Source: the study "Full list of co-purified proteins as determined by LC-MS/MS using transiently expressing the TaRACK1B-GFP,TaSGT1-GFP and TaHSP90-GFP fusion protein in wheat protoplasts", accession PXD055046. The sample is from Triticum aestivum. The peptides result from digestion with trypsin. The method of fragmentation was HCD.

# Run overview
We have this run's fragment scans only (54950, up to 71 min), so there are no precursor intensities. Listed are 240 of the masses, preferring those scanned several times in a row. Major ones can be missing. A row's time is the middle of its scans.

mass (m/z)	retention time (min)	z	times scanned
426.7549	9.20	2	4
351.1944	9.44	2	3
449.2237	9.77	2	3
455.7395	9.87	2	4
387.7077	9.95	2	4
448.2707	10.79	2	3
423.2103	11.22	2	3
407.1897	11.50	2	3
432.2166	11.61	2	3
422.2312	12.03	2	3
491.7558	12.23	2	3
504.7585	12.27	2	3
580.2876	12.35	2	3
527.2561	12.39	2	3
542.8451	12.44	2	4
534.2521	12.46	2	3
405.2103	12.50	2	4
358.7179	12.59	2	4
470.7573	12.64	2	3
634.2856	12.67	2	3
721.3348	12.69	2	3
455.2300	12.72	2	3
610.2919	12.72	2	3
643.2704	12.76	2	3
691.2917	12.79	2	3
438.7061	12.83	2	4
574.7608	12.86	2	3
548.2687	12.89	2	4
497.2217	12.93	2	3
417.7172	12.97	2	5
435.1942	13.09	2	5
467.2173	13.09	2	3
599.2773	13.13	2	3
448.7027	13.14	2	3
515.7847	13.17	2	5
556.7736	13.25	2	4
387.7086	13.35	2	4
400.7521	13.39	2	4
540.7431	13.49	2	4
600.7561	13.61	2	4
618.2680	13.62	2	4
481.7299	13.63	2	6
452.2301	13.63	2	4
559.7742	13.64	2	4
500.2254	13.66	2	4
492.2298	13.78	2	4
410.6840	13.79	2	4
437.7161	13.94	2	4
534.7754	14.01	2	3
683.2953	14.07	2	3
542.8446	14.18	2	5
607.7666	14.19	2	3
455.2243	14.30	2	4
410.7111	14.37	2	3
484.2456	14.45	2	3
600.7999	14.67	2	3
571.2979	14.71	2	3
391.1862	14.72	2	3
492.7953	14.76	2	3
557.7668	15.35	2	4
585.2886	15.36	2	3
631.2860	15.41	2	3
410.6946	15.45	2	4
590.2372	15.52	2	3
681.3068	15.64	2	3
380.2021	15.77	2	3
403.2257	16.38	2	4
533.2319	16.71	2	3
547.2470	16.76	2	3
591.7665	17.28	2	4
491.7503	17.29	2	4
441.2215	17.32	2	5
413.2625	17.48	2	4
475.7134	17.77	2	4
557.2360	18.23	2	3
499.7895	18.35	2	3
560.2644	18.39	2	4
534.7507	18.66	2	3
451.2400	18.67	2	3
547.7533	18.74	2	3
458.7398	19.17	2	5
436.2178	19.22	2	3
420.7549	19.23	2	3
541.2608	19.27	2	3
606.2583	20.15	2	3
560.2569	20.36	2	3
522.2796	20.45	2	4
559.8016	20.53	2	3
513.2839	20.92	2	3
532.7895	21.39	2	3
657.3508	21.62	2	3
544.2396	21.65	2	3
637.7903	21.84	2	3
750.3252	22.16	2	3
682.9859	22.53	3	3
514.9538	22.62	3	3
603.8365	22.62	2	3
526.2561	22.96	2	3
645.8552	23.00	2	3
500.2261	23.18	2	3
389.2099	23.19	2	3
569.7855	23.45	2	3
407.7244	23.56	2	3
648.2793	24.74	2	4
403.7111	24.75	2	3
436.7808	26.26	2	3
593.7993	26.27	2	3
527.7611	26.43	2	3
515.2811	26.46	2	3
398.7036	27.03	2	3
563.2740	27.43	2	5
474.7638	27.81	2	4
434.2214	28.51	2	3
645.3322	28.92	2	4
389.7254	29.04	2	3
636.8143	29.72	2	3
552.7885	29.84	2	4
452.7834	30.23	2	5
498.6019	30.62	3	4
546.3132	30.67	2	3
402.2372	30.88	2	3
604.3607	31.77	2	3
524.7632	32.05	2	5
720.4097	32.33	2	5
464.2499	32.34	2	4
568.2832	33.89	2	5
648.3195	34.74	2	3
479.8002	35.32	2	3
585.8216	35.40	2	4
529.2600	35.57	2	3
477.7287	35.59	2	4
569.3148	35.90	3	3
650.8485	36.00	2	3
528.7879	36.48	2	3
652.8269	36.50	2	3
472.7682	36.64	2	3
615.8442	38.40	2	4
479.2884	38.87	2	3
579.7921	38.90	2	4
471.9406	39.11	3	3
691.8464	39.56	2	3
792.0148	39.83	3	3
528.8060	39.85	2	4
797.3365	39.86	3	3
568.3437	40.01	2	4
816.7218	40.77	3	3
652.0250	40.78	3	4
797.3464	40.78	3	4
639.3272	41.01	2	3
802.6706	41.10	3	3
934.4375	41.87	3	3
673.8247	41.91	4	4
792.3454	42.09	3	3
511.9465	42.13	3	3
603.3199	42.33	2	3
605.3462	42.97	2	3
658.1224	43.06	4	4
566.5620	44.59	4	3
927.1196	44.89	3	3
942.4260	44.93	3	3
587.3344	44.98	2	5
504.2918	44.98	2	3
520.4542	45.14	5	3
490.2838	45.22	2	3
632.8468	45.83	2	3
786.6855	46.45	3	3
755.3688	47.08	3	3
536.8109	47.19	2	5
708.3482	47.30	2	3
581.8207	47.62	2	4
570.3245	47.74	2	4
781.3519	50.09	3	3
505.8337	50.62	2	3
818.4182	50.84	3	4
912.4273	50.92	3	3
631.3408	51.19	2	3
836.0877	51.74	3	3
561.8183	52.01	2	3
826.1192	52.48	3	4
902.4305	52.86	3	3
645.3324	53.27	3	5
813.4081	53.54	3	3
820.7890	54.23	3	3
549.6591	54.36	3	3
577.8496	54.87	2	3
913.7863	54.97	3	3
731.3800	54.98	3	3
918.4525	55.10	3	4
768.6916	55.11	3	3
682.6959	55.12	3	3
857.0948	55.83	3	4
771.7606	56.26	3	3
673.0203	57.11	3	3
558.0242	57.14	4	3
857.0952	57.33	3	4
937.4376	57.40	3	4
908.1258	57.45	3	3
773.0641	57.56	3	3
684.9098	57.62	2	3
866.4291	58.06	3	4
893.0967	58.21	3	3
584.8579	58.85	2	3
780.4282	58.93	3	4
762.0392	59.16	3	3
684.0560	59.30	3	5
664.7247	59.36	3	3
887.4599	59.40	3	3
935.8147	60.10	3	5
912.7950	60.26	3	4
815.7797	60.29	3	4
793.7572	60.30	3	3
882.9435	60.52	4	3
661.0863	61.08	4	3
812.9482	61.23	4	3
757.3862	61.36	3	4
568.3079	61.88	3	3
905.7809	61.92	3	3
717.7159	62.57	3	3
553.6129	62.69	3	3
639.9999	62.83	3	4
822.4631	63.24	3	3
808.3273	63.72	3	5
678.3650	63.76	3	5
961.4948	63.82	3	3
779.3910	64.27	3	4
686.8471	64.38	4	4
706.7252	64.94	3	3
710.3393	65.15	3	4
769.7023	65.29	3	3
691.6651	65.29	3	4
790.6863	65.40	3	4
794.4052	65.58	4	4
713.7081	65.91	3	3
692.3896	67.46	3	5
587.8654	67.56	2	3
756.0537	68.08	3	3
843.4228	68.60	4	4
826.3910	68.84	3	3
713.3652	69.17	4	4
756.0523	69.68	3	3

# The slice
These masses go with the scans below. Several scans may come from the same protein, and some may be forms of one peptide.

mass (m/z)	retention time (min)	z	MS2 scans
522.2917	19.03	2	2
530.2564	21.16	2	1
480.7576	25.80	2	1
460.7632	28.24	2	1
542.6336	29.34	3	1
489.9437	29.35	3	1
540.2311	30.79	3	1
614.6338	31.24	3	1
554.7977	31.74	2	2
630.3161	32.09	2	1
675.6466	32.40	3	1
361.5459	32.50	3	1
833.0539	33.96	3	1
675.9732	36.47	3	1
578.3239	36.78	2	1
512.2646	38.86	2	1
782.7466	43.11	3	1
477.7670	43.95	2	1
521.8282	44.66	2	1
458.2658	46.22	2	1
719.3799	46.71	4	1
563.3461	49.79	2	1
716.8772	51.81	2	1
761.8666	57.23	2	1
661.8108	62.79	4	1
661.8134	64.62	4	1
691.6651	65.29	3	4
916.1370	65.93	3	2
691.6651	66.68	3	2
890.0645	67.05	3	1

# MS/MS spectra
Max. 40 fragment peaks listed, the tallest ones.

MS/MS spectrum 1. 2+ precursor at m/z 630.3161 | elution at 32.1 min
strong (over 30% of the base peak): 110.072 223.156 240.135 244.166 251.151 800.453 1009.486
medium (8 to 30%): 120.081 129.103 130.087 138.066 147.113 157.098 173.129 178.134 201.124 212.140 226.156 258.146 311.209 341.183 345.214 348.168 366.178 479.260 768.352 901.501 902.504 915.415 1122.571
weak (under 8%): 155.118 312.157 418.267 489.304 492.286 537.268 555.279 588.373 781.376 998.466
Leading candidate: HIDISSDFTPK
Match confidence: almost certain
Peak annotations: 147.113 y1 | 244.166 y2 | 345.214 y3 | 492.286 y4 | 781.376 y7 | 1009.486 y9 | 1122.571 y10 | 251.151 b2 | 366.178 b3 | 479.260 b4 | 768.352 b7 | 915.415 b8 | 129.103 y1-H2O | 130.087 y1-NH3 | 226.156 y2-H2O | 348.168 b3-H2O | 998.466 b9-H2O | 223.156 a2 | 173.129 int IS-CO | 201.124 int IS | 110.072 H immonium | 120.081 F immonium

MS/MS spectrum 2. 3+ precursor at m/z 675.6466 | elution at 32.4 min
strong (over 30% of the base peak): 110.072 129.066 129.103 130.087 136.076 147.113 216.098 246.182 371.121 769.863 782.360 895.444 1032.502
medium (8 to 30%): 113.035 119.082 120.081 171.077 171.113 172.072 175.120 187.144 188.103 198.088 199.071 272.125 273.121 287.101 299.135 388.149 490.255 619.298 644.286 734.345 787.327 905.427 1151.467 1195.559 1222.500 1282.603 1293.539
Leading candidate: TNGDVAANSYHLYEEDVK
Match confidence: almost certain
Peak annotations: 147.113 y1 | 246.182 y2 | 490.255 y4 | 619.298 y5 | 782.360 y6 | 895.444 y7 | 1032.502 y8 | 1195.559 y9 | 1282.603 y10 | 734.345 y12^2+ | 769.863 y13^2+ | 905.427 y16^2+ | 216.098 b2 | 273.121 b3 | 388.149 b4 | 129.103 y1-H2O | 130.087 y1-NH3 | 198.088 b2-H2O | 199.071 b2-NH3 | 371.121 b4-NH3 | 188.103 a2 | 171.113 int VA | 172.072 int NG | 272.125 int GDV | 287.101 int NGD | 110.072 H immonium | 136.076 Y immonium

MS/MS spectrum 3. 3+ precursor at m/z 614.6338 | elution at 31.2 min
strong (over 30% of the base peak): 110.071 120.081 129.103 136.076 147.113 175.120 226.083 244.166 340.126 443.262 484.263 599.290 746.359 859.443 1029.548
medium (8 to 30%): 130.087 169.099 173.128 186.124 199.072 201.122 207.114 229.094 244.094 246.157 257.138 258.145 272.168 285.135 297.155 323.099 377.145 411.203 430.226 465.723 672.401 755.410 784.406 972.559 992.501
Leading candidate: ENNVNNQGLLFDTHAR
Match confidence: almost certain
Peak annotations: 175.120 y1 | 246.157 y2 | 484.263 y4 | 599.290 y5 | 746.359 y6 | 859.443 y7 | 430.226 y7^2+ | 1029.548 y9 | 244.094 b2 | 226.083 b2-H2O | 340.126 b3-H2O | 229.094 int NN | 110.071 H immonium | 120.081 F immonium

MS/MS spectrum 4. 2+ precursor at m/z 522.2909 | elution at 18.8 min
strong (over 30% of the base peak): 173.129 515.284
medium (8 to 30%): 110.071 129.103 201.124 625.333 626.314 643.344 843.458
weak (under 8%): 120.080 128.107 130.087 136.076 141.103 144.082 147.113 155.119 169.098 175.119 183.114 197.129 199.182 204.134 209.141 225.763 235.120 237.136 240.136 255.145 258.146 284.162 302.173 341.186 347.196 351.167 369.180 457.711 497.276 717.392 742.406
Leading candidate: TVTVQPAAEK
Match confidence: almost certain
Peak annotations: 147.113 y1 | 347.196 y3 | 515.284 y5 | 258.146 y5^2+ | 643.344 y6 | 742.406 y7 | 843.458 y8 | 201.124 b2 | 302.173 b3 | 129.103 y1-H2O | 130.087 y1-NH3 | 497.276 y5-H2O | 625.333 y6-H2O | 626.314 y6-NH3 | 183.114 b2-H2O | 284.162 b3-H2O | 173.129 a2 | 141.103 int PA-CO | 169.098 int PA | 240.136 int PAA | 369.180 int PAAE

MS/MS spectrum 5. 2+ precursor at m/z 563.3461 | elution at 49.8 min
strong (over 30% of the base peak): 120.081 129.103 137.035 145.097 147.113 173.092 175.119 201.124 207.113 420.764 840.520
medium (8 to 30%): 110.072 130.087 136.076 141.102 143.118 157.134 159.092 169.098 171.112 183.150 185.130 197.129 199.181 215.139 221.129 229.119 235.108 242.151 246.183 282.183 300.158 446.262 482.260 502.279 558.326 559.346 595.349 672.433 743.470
Leading candidate: TALPALIAEVK
Match confidence: almost certain
Peak annotations: 147.113 y1 | 246.183 y2 | 446.262 y4 | 559.346 y5 | 672.433 y6 | 743.470 y7 | 840.520 y8 | 420.764 y8^2+ | 173.092 b2 | 129.103 y1-H2O | 130.087 y1-NH3 | 145.097 a2 | 282.183 int ALP | 300.158 int AEV | 595.349 int PALIAE

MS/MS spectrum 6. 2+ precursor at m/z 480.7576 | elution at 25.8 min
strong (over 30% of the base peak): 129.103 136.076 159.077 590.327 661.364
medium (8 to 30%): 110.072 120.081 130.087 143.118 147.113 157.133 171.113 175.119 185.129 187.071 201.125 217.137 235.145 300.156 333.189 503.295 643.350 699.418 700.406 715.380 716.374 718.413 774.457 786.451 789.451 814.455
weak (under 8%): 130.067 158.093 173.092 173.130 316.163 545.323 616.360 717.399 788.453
Leading candidate: DAIASGIASR
Match confidence: almost certain
Peak annotations: 175.119 y1 | 333.189 y3 | 503.295 y5 | 590.327 y6 | 661.364 y7 | 187.071 b2 | 300.156 b3 | 158.093 y1-NH3 | 316.163 y3-NH3 | 643.350 y7-H2O | 159.077 a2 | 143.118 int GI-CO | 157.133 int AI-CO | 171.113 int GI | 185.129 int AI

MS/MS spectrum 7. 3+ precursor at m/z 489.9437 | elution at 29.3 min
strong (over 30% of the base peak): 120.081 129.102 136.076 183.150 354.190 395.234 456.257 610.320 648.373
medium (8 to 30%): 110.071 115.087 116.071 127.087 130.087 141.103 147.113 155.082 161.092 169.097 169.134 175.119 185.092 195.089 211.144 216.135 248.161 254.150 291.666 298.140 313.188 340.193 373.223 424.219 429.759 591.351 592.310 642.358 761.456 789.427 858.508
Leading candidate: PSKPAEPIGPVFTK
Match confidence: almost certain
Peak annotations: 147.113 y1 | 248.161 y2 | 395.234 y3 | 591.351 y5 | 648.373 y6 | 761.456 y7 | 858.508 y8 | 429.759 y8^2+ | 185.092 b2 | 313.188 b3 | 610.320 b6 | 354.190 b7^2+ | 129.102 y1-H2O | 130.087 y1-NH3 | 116.071 y2-NH3^2+ | 592.310 b6-H2O | 127.087 int GP-CO | 141.103 int PA-CO | 155.082 int GP | 169.097 int PA | 183.150 int PI-CO | 211.144 int PI | 216.135 int SK | 254.150 int GPV | 298.140 int PAE | 120.081 F immonium

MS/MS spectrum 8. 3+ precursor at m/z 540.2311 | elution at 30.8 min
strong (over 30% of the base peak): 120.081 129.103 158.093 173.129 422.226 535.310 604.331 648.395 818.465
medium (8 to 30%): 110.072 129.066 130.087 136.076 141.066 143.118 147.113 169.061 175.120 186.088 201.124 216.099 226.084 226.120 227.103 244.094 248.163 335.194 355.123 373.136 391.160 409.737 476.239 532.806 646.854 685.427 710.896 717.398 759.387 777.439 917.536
Leading candidate: unassigned

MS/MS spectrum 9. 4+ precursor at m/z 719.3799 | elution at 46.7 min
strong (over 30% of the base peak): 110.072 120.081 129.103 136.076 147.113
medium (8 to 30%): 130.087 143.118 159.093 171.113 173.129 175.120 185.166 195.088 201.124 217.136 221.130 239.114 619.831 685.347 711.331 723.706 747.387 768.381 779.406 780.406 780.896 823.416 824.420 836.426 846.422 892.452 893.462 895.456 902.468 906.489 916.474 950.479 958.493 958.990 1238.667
Leading candidate: GDSLREPYTAGHHILLAHAEAVELFK
Match confidence: highly likely
Peak annotations: 147.113 y1 | 906.489 y8 | 711.331 b13^2+ | 824.420 b15^2+ | 916.474 b17^2+ | 723.706 b20^3+ | 747.387 b21^3+ | 780.406 b22^3+ | 823.416 b23^3+ | 129.103 y1-H2O | 130.087 y1-NH3 | 143.118 int AV-CO | 171.113 int AV | 173.129 int SL-CO | 195.088 int GH | 201.124 int SL | 110.072 H immonium | 120.081 F immonium | 136.076 Y immonium

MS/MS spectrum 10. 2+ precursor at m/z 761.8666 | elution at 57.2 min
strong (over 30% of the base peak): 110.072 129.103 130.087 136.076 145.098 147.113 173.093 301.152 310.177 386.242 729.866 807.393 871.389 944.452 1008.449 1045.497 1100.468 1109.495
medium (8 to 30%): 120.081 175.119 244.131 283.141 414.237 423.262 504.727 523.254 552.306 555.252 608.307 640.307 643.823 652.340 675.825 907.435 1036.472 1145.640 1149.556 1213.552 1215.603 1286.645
Leading candidate: TAAGITHGM[Oxidation]DELYK
Match confidence: almost certain
Peak annotations: 147.113 y1 | 310.177 y2 | 423.262 y3 | 552.306 y4 | 871.389 y7 | 1008.449 y8 | 504.727 y8^2+ | 1109.495 y9 | 555.252 y9^2+ | 640.307 y11^2+ | 675.825 y12^2+ | 173.093 b2 | 244.131 b3 | 301.152 b4 | 414.237 b5 | 652.340 b7 | 1100.468 b11 | 1213.552 b12 | 129.103 y1-H2O | 130.087 y1-NH3 | 807.393 y7-CH4SO | 944.452 y8-CH4SO | 1045.497 y9-CH4SO | 523.254 y9-CH4SO^2+ | 1215.603 y11-CH4SO | 608.307 y11-CH4SO^2+ | 1286.645 y12-CH4SO | 643.823 y12-CH4SO^2+ | 283.141 b4-H2O | 907.435 b10-CH4SO | 1036.472 b11-CH4SO | 1149.556 b12-CH4SO | 145.098 a2 | 386.242 a5 | 729.866 precursor-CH4SO^2+ | 110.072 H immonium | 136.076 Y immonium

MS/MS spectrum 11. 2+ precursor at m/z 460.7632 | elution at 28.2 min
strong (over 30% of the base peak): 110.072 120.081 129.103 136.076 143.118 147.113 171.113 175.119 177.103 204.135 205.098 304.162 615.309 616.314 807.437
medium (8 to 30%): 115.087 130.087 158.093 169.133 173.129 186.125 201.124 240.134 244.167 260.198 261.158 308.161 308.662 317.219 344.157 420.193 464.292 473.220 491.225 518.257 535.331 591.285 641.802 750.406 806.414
Leading candidate: LGGSAAFIGK
Match confidence: almost certain
Peak annotations: 147.113 y1 | 204.135 y2 | 317.219 y3 | 464.292 y4 | 535.331 y5 | 807.437 y9 | 171.113 b2 | 129.103 y1-H2O | 130.087 y1-NH3 | 186.125 y2-H2O | 143.118 a2 | 120.081 F immonium

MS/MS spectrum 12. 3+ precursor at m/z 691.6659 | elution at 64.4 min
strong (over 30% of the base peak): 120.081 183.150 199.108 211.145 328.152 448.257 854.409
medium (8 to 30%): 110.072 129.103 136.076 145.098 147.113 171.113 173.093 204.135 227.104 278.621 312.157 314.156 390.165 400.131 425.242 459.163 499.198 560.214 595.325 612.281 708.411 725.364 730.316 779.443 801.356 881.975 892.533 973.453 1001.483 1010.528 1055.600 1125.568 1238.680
Leading candidate: DHM[Oxidation]VLLEFVTAAGITHGMD
Match confidence: almost certain
Peak annotations: 459.163 y4 | 560.214 y5 | 730.316 y7 | 801.356 y8 | 973.453 y10 | 400.131 b3 | 499.198 b4 | 612.281 b5 | 725.364 b6 | 854.409 b7 | 1001.483 b8 | 328.152 y6-H2O^2+ | 145.098 int TA-CO | 171.113 int GI | 173.093 int TA | 110.072 H immonium | 120.081 F immonium

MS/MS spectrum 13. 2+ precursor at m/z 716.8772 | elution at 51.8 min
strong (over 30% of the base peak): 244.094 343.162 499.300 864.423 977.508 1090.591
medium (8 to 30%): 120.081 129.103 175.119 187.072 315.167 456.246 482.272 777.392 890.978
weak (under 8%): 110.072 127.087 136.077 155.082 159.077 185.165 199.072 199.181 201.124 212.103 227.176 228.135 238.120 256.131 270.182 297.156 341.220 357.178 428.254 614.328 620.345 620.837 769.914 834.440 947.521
Leading candidate: DAGVLISYDPNLR
Match confidence: about even
Other possibilities: DAGVILSYDPNLR - about even
These differ only by I and L, which have the same mass.
Peak annotations, assuming the first: 175.119 y1 | 499.300 y4 | 614.328 y5 | 777.392 y6 | 864.423 y7 | 977.508 y8 | 1090.591 y9 | 187.072 b2 | 244.094 b3 | 343.162 b4 | 456.246 b5 | 482.272 y4-NH3 | 159.077 a2 | 315.167 a4 | 428.254 a5 | 199.181 int LI-CO | 201.124 int IS | 212.103 int PN | 227.176 int LI | 228.135 int NL | 270.182 int GVL | 341.220 int AGVL | 136.077 Y immonium

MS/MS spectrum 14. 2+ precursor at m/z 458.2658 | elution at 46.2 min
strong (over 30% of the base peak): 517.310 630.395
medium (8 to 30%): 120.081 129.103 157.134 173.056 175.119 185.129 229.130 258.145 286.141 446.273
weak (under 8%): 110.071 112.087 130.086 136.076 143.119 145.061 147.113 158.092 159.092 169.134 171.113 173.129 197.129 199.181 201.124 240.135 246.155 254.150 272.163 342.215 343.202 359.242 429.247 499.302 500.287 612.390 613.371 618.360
Leading candidate: DGILASLAR
Match confidence: almost certain
Peak annotations: 175.119 y1 | 246.155 y2 | 359.242 y3 | 446.273 y4 | 517.310 y5 | 630.395 y6 | 173.056 b2 | 286.141 b3 | 158.092 y1-NH3 | 229.130 y2-NH3 | 342.215 y3-NH3 | 429.247 y4-NH3 | 499.302 y5-H2O | 500.287 y5-NH3 | 612.390 y6-H2O | 613.371 y6-NH3 | 145.061 a2 | 258.145 a3 | 143.119 int GI-CO | 157.134 int LA-CO | 171.113 int GI | 173.129 int SL-CO | 185.129 int LA | 201.124 int SL | 254.150 int LAS-H2O | 272.163 int LAS | 112.087 R-NH3 immonium

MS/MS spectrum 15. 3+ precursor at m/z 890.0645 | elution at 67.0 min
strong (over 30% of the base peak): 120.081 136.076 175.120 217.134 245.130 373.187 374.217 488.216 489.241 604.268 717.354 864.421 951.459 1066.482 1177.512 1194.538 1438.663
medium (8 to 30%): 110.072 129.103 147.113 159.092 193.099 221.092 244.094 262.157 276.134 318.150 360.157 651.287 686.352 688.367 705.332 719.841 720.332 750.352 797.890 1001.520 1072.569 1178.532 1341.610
Leading candidate: IGM[Oxidation]AFDVMGYEPFQDSFLDDQAR
Match confidence: almost certain
Peak annotations: 175.120 y1 | 374.217 y3 | 489.241 y4 | 604.268 y5 | 717.354 y6 | 864.421 y7 | 951.459 y8 | 1066.482 y9 | 1194.538 y10 | 1341.610 y11 | 1438.663 y12 | 719.841 y12^2+ | 318.150 b3 | 651.287 b6 | 750.352 b7 | 1177.512 y10-NH3 | 686.352 b7-CH4SO | 193.099 int GY-CO | 217.134 int PF-CO | 221.092 int GY | 244.094 int QD | 245.130 int PF | 276.134 int FQ | 373.187 int PFQ | 488.216 int PFQD | 120.081 F immonium | 136.076 Y immonium

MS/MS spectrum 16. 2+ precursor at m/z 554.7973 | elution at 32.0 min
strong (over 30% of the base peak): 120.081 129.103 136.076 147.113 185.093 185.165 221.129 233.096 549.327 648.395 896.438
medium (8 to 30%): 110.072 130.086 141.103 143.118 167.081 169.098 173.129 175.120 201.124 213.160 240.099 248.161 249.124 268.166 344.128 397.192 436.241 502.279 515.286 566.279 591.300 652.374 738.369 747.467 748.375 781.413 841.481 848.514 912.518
Leading candidate: EMTVVLSTTK
Match confidence: almost certain
Peak annotations: 147.113 y1 | 248.161 y2 | 436.241 y4 | 549.327 y5 | 648.395 y6 | 747.467 y7 | 848.514 y8 | 129.103 y1-H2O | 130.086 y1-NH3 | 344.128 b3-H2O | 233.096 a2

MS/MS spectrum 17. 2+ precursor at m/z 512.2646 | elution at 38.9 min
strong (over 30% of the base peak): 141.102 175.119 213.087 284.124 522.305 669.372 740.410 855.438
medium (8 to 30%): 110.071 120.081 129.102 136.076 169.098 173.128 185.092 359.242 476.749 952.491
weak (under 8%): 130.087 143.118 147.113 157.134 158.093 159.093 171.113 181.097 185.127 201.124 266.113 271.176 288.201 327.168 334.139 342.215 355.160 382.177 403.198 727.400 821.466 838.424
Leading candidate: APDAFYALR
Match confidence: almost certain
Peak annotations: 175.119 y1 | 288.201 y2 | 359.242 y3 | 522.305 y4 | 669.372 y5 | 740.410 y6 | 855.438 y7 | 952.491 y8 | 476.749 y8^2+ | 169.098 b2 | 284.124 b3 | 355.160 b4 | 158.093 y1-NH3 | 271.176 y2-NH3 | 342.215 y3-NH3 | 266.113 b3-H2O | 141.102 a2 | 327.168 a4 | 157.134 int AL-CO | 185.092 int PD-CO | 185.127 int AL | 213.087 int PD | 334.139 int DAF | 382.177 int AFY | 120.081 F immonium | 136.076 Y immonium

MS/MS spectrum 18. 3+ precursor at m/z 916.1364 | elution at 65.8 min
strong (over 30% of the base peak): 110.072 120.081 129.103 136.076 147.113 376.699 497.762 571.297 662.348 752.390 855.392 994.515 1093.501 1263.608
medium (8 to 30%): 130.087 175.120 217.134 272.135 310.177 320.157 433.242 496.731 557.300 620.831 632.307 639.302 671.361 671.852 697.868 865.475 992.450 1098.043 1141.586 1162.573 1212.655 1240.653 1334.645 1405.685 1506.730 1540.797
Leading candidate: RDHMVLLEFVTAAGITHGMDELYK
Match confidence: highly likely
Peak annotations: 147.113 y1 | 310.177 y2 | 855.392 y7 | 992.450 y8 | 496.731 y8^2+ | 1093.501 y9 | 1263.608 y11 | 632.307 y11^2+ | 1334.645 y12 | 1405.685 y13 | 1506.730 y14 | 272.135 b2 | 639.302 b5 | 320.157 b5^2+ | 752.390 b6 | 376.699 b6^2+ | 865.475 b7 | 433.242 b7^2+ | 994.515 b8 | 497.762 b8^2+ | 1141.586 b9 | 571.297 b9^2+ | 1240.653 b10 | 620.831 b10^2+ | 671.361 b11^2+ | 1540.797 b14 | 1098.043 b20^2+ | 1162.573 b21^2+ | 129.103 y1-H2O | 130.087 y1-NH3 | 662.348 b11-H2O^2+ | 697.868 b12-H2O^2+ | 1212.655 a10 | 110.072 H immonium | 120.081 F immonium | 136.076 Y immonium

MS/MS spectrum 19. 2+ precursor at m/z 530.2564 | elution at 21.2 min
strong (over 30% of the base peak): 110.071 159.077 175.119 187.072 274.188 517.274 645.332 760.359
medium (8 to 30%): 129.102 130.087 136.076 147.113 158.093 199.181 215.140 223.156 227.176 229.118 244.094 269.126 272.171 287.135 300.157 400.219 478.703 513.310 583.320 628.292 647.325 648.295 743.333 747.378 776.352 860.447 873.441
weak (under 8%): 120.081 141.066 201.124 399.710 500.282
Leading candidate: DAIDQGADVR
Match confidence: almost certain
Peak annotations: 175.119 y1 | 274.188 y2 | 517.274 y5 | 645.332 y6 | 760.359 y7 | 873.441 y8 | 187.072 b2 | 300.157 b3 | 158.093 y1-NH3 | 743.333 y7-NH3 | 159.077 a2 | 201.124 int ID-CO | 229.118 int ID | 244.094 int DQ

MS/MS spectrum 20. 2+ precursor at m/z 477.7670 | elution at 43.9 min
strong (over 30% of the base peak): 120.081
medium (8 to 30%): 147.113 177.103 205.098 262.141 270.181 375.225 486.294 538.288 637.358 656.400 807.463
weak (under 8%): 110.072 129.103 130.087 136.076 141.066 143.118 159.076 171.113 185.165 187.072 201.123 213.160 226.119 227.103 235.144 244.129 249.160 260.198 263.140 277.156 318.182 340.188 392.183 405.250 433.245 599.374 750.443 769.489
Leading candidate: FGLVYIDK
Match confidence: almost certain
Peak annotations: 147.113 y1 | 262.141 y2 | 375.225 y3 | 538.288 y4 | 637.358 y5 | 750.443 y6 | 807.463 y7 | 205.098 b2 | 318.182 b3 | 129.103 y1-H2O | 130.087 y1-NH3 | 244.129 y2-H2O | 177.103 a2 | 143.118 int GL-CO | 171.113 int GL | 185.165 int LV-CO | 213.160 int LV | 235.144 int VY-CO | 249.160 int YI-CO | 263.140 int VY | 270.181 int GLV | 277.156 int YI | 392.183 int YID | 433.245 int GLVY | 120.081 F immonium | 136.076 Y immonium

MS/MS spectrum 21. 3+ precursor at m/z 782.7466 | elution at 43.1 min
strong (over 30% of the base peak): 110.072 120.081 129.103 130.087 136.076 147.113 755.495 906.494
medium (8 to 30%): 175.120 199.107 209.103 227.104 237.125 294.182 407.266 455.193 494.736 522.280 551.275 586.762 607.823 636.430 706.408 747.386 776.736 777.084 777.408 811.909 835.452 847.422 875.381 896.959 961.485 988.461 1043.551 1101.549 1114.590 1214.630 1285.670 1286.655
Leading candidate: EPYTAGHHILLAHAEAVELFK
Match confidence: highly likely
Peak annotations: 147.113 y1 | 294.182 y2 | 407.266 y3 | 706.408 y6 | 835.452 y7 | 906.494 y8 | 1043.551 y9 | 522.280 y9^2+ | 1114.590 y10 | 227.104 b2 | 129.103 y1-H2O | 130.087 y1-NH3 | 875.381 b8-H2O | 988.461 b9-H2O | 494.736 b9-H2O^2+ | 1101.549 b10-H2O | 551.275 b10-H2O^2+ | 1214.630 b11-H2O | 607.823 b11-H2O^2+ | 1285.670 b12-H2O | 747.386 b14-H2O^2+ | 811.909 b15-H2O^2+ | 847.422 b16-H2O^2+ | 896.959 b17-H2O^2+ | 961.485 b18-H2O^2+ | 199.107 a2 | 776.736 precursor-H2O^3+ | 209.103 int AH | 110.072 H immonium | 120.081 F immonium | 136.076 Y immonium

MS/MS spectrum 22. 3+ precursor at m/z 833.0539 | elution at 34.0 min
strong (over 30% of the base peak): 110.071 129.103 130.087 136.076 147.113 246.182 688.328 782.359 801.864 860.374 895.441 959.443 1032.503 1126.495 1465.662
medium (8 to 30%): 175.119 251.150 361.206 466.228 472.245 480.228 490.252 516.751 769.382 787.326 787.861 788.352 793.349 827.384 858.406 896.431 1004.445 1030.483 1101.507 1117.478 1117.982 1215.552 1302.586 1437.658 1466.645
Compared with scan 2, the neutral mass is about 472.22 Da heavier. Recurring here: that scan's y1, y2, y4, y6, y7 and y8. Moved by the same mass: scan 2's b2 to 688.328 (b6 here), b4 to 860.374 (b8 here).
Leading candidate: ISDRTN[Deamidated]GDVAANSYHLYEEDVK
Match confidence: highly likely
Peak annotations: 147.113 y1 | 246.182 y2 | 361.206 y3 | 490.252 y4 | 782.359 y6 | 895.441 y7 | 1032.503 y8 | 516.751 y8^2+ | 472.245 b4 | 688.328 b6 | 860.374 b8 | 959.443 b9 | 480.228 b9^2+ | 1030.483 b10 | 1101.507 b11 | 1215.552 b12 | 1302.586 b13 | 1465.662 b14 | 801.864 b15^2+ | 858.406 b16^2+ | 1004.445 b18^2+ | 1126.495 b20^2+ | 129.103 y1-H2O | 130.087 y1-NH3 | 793.349 b15-NH3^2+ | 1117.478 b20-H2O^2+ | 1117.982 b20-NH3^2+ | 1437.658 a14 | 827.384 precursor-NH3^3+ | 251.150 int HL | 110.071 H immonium | 136.076 Y immonium

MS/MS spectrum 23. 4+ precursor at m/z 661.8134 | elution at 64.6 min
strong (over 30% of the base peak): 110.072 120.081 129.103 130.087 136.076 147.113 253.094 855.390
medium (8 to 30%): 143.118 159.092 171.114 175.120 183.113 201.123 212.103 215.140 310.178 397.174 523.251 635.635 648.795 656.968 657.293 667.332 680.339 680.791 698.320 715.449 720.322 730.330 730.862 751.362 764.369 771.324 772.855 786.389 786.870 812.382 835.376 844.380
Leading candidate: DHM[Oxidation]VLLEFVTAAGITHGMDELYK with a potassium ion in place of a proton (+37.956 Da); the site is not settled
Match confidence: less likely
Peak annotations: 147.113 y1 | 310.178 y2 | 667.332 y5 | 855.390 y7 | 253.094 b2 | 698.320 b19^3+ | 129.103 y1-H2O | 130.087 y1-NH3 | 143.118 int GI-CO | 171.114 int GI | 183.113 int VT-H2O | 201.123 int VT | 215.140 int IT | 110.072 H immonium | 120.081 F immonium | 136.076 Y immonium

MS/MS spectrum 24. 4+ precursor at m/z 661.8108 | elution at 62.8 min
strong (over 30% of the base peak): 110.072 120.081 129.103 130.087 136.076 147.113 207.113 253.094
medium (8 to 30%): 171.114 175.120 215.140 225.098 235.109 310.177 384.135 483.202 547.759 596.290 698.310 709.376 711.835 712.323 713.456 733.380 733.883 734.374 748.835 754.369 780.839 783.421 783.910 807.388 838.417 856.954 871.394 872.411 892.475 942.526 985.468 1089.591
Leading candidate: no peptide assigned

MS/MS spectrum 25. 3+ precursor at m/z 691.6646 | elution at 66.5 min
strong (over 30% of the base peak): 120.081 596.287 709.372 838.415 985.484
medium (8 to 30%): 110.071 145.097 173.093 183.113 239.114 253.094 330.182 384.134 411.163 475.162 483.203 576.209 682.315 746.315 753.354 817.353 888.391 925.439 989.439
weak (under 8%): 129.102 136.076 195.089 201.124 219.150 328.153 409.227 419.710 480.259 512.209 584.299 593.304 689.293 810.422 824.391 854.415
Leading candidate: DHMVLLEFVTAAGITHGM[Oxidation]D
Match confidence: highly likely
Peak annotations: 475.162 y4 | 576.209 y5 | 689.293 y6 | 746.315 y7 | 817.353 y8 | 888.391 y9 | 989.439 y10 | 253.094 b2 | 384.134 b3 | 483.203 b4 | 596.287 b5 | 709.372 b6 | 838.415 b7 | 419.710 b7^2+ | 985.484 b8 | 593.304 b10^2+ | 411.163 y4-CH4SO | 512.209 y5-CH4SO | 682.315 y7-CH4SO | 753.354 y8-CH4SO | 824.391 y9-CH4SO | 925.439 y10-CH4SO | 584.299 b10-H2O^2+ | 810.422 a7 | 145.097 int TA-CO | 173.093 int TA | 183.113 int VT-H2O | 195.089 int HG | 201.124 int VT | 239.114 int TH | 110.071 H immonium | 120.081 F immonium

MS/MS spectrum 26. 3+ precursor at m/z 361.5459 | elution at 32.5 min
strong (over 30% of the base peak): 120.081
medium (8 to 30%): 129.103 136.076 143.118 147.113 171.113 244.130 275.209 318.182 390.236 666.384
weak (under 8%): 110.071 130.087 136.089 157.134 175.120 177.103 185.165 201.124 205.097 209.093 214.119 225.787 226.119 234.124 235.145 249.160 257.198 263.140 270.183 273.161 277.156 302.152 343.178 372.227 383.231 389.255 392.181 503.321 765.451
Compared with scan 20, this peptide measures about 128.10 Da heavier. Recurring here: that scan's b2, b3 and y1. Shifted by that mass: that scan's y2 to 390.236 (y3 here), y3 to 503.321 (y4 here), y4 to 666.384 (y5 here), y5 to 765.451 (y6 here).
Leading candidate: FGLVYIDKK
Match confidence: almost certain
Peak annotations: 147.113 y1 | 275.209 y2 | 390.236 y3 | 503.321 y4 | 666.384 y5 | 765.451 y6 | 383.231 y6^2+ | 205.097 b2 | 318.182 b3 | 129.103 y1-H2O | 130.087 y1-NH3 | 257.198 y2-H2O | 372.227 y3-H2O | 177.103 a2 | 143.118 int GL-CO | 171.113 int GL | 235.145 int VY-CO | 244.130 int DK | 249.160 int YI-CO | 263.140 int VY | 270.183 int GLV | 277.156 int YI | 392.181 int YID | 120.081 F immonium | 136.076 Y immonium

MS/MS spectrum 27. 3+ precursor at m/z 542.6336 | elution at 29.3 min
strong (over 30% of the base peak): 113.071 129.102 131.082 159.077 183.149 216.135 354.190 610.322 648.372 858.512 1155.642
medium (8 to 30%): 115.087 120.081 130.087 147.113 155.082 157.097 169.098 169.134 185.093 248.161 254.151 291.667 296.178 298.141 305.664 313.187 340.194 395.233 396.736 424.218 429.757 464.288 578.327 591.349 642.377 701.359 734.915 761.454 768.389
Compared with scan 7, this peptide measures about 158.07 Da heavier. The peaks in common include that scan's y1, y2, y3, y5, y6, y7, y8 and y8^2+. Shifted by that mass: that scan's b6 to 768.389 (b8 here).
Leading candidate: GTPSKPAEPIGPVFTK
Match confidence: almost certain
Peak annotations: 147.113 y1 | 248.161 y2 | 395.233 y3 | 591.349 y5 | 296.178 y5^2+ | 648.372 y6 | 761.454 y7 | 858.512 y8 | 429.757 y8^2+ | 1155.642 y11 | 578.327 y11^2+ | 642.377 y12^2+ | 159.077 b2 | 768.389 b8 | 129.102 y1-H2O | 130.087 y1-NH3 | 424.218 b9-H2O^2+ | 131.082 a2 | 155.082 int GP | 157.097 int PS-CO | 169.098 int PA | 185.093 int PS | 216.135 int SK | 254.151 int GPV | 298.141 int PAE | 313.187 int PSK | 464.288 int PIGPV | 610.322 int PSKPAE | 120.081 F immonium

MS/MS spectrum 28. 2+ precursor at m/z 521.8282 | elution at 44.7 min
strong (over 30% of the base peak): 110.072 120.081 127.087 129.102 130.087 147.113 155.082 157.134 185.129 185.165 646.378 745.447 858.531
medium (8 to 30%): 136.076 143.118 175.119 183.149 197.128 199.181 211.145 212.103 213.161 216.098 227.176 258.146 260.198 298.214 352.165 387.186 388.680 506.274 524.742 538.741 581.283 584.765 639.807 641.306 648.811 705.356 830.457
Leading candidate: AILVGESLIK
Match confidence: highly likely
Peak annotations: 147.113 y1 | 260.198 y2 | 646.378 y6 | 745.447 y7 | 858.531 y8 | 185.129 b2 | 298.214 b3 | 129.102 y1-H2O | 130.087 y1-NH3 | 157.134 a2 | 387.186 int GESL

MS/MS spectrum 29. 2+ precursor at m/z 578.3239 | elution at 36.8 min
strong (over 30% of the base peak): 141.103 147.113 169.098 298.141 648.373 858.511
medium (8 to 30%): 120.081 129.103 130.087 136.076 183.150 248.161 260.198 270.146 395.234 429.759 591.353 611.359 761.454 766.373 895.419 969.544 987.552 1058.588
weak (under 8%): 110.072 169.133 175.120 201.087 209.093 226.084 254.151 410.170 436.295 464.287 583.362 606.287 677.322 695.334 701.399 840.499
Relative to scan 7, this peptide measures about 312.18 Da lighter. Recurring here: that scan's y1, y2, y3, y5, y6, y7, y8 and y8^2+. Moved by the same mass: scan 7's b6 to 298.141 (b3 here).
Leading candidate: PAEPIGPVFTK
Match confidence: almost certain
Peak annotations: 147.113 y1 | 248.161 y2 | 395.234 y3 | 591.353 y5 | 648.373 y6 | 761.454 y7 | 858.511 y8 | 429.759 y8^2+ | 987.552 y9 | 1058.588 y10 | 169.098 b2 | 298.141 b3 | 129.103 y1-H2O | 130.087 y1-NH3 | 840.499 y8-H2O | 969.544 y9-H2O | 141.103 a2 | 270.146 a3 | 201.087 int AE | 254.151 int GPV | 464.287 int PIGPV | 611.359 int PIGPVF | 120.081 F immonium

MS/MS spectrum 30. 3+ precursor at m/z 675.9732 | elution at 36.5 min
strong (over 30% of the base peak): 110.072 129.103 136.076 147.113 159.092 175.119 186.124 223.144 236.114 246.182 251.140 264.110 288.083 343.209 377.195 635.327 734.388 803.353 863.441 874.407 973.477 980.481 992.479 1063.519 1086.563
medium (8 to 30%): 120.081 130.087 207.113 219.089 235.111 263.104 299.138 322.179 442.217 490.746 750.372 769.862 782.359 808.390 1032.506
Relative to scan 2, this peptide measures about 0.98 Da heavier. Recurring here: that scan's y1, y2, y6, y8 and y13^2+.
Leading candidate: TN[Deamidated]GDVAANSYHLYEEDVK
Match confidence: highly likely
Peak annotations: 147.113 y1 | 246.182 y2 | 782.359 y6 | 1032.506 y8 | 769.862 y13^2+ | 129.103 y1-H2O | 130.087 y1-NH3 | 288.083 int N[Deamidated]GD | 110.072 H immonium | 136.076 Y immonium

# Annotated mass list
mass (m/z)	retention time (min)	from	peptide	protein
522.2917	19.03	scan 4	TVTVQPAAEK	Ribosomal eL28/Mak16 domain-containing protein (W5DEJ5)
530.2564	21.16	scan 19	DAIDQGADVR	GLU1A (or a close relative)
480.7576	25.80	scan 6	DAIASGIASR	Alanine aminotransferase 2 (A0A3B5YT90)
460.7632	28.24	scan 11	LGGSAAFIGK	fructokinase (A0A3B6SG99)
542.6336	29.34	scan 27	GTPSKPAEPIGPVFTK	GLU1A (or a close relative)
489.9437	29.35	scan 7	PSKPAEPIGPVFTK	GLU1A (or a close relative)
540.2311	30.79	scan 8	unassigned	-
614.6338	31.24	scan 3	ENNVNNQGLLFDTHAR	fructokinase (A0A3B6SG99)
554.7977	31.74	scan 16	EMTVVLSTTK	Ribosomal eL28/Mak16 domain-containing protein (W5DEJ5)
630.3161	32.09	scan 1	HIDISSDFTPK	GLU1A
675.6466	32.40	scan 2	TNGDVAANSYHLYEEDVK	GLU1A (or a close relative)
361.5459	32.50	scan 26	FGLVYIDKK	GLU1A (or a close relative)
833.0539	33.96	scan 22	ISDRTN[Deamidated]GDVAANSYHLYEEDVK	GLU1A (or a close relative)
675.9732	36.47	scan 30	TN[Deamidated]GDVAANSYHLYEEDVK	GLU1A (or a close relative)
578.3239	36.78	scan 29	PAEPIGPVFTK	GLU1A (or a close relative)
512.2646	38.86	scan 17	APDAFYALR	Alanine aminotransferase 2 (A0A3B5YT90)
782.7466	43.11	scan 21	EPYTAGHHILLAHAEAVELFK	GLU1A (or a close relative)
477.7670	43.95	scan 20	FGLVYIDK	GLU1A (or a close relative)
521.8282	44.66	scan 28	AILVGESLIK	indole-3-glycerol-phosphate synthase (A0A3B6B107)
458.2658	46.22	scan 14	DGILASLAR	Alanine aminotransferase 2 (A0A3B5YT90)
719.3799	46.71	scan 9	GDSLREPYTAGHHILLAHAEAVELFK	GLU1A (or a close relative)
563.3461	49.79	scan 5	TALPALIAEVK	indole-3-glycerol-phosphate synthase (A0A3B6B107)
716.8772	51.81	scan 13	DAGVLISYDPNLR (I or L uncertain)	fructokinase (A0A3B6SG99)
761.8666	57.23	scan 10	TAAGITHGM[Oxidation]DELYK	GFP
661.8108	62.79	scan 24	unassigned	-
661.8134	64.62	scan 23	DHM[Oxidation]VLLEFVTAAGITHGMDELYK and a potassium ion in place of a proton (+37.956 Da), position not fixed by the fragments (only a guess)	GFP, if the peptide is right
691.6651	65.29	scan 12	DHM[Oxidation]VLLEFVTAAGITHGMD	GFP
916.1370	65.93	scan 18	RDHMVLLEFVTAAGITHGMDELYK	GFP
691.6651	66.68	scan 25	DHMVLLEFVTAAGITHGM[Oxidation]D	GFP
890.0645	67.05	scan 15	IGM[Oxidation]AFDVMGYEPFQDSFLDDQAR	GLU1A

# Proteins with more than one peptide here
- Scans 1, 2, 7, 9, 15, 19, 20, 21, 22, 26, 27, 29 and 30: 12 peptides of 4-hydroxy-7-methoxy-3-oxo-3,4-dihydro-2H-1,4-benzoxazin-2-yl glucoside beta-D-glucosidase 1a, chloroplastic (GLU1A, Q1XIR9). These scans cover residues 51-66, 118-139, 270-295, 306-328, 390-400, 490-499 and 520-528 of its 569 residues. 10 of the peptides could also come from a close relative.
- Scans 3, 11 and 13: 3 peptides of fructokinase (LOC123157097, A0A3B6SG99). These scans cover residues 109-118, 134-149 and 218-230 of its 384 residues.
- Scans 4 and 16: 2 peptides of Ribosomal eL28/Mak16 domain-containing protein (LOC123078860, W5DEJ5). These scans cover residues 56-75 of its 143 residues.
- Scans 5 and 28: 2 peptides of indole-3-glycerol-phosphate synthase (LOC123189465, A0A3B6B107). These scans cover residues 184-194 and 381-390 of its 413 residues.
- Scans 6, 14 and 17: 3 peptides of Alanine aminotransferase 2 (LOC123111103, A0A3B5YT90). These scans cover residues 123-132, 365-373 and 419-427 of its 482 residues.
- Scans 10, 12, 18 and 25: 3 peptides of Green fluorescent protein (GFP, P42212, Aequorea victoria). These scans cover residues 215-238 of its 238 residues. Scan 23 may belong here too.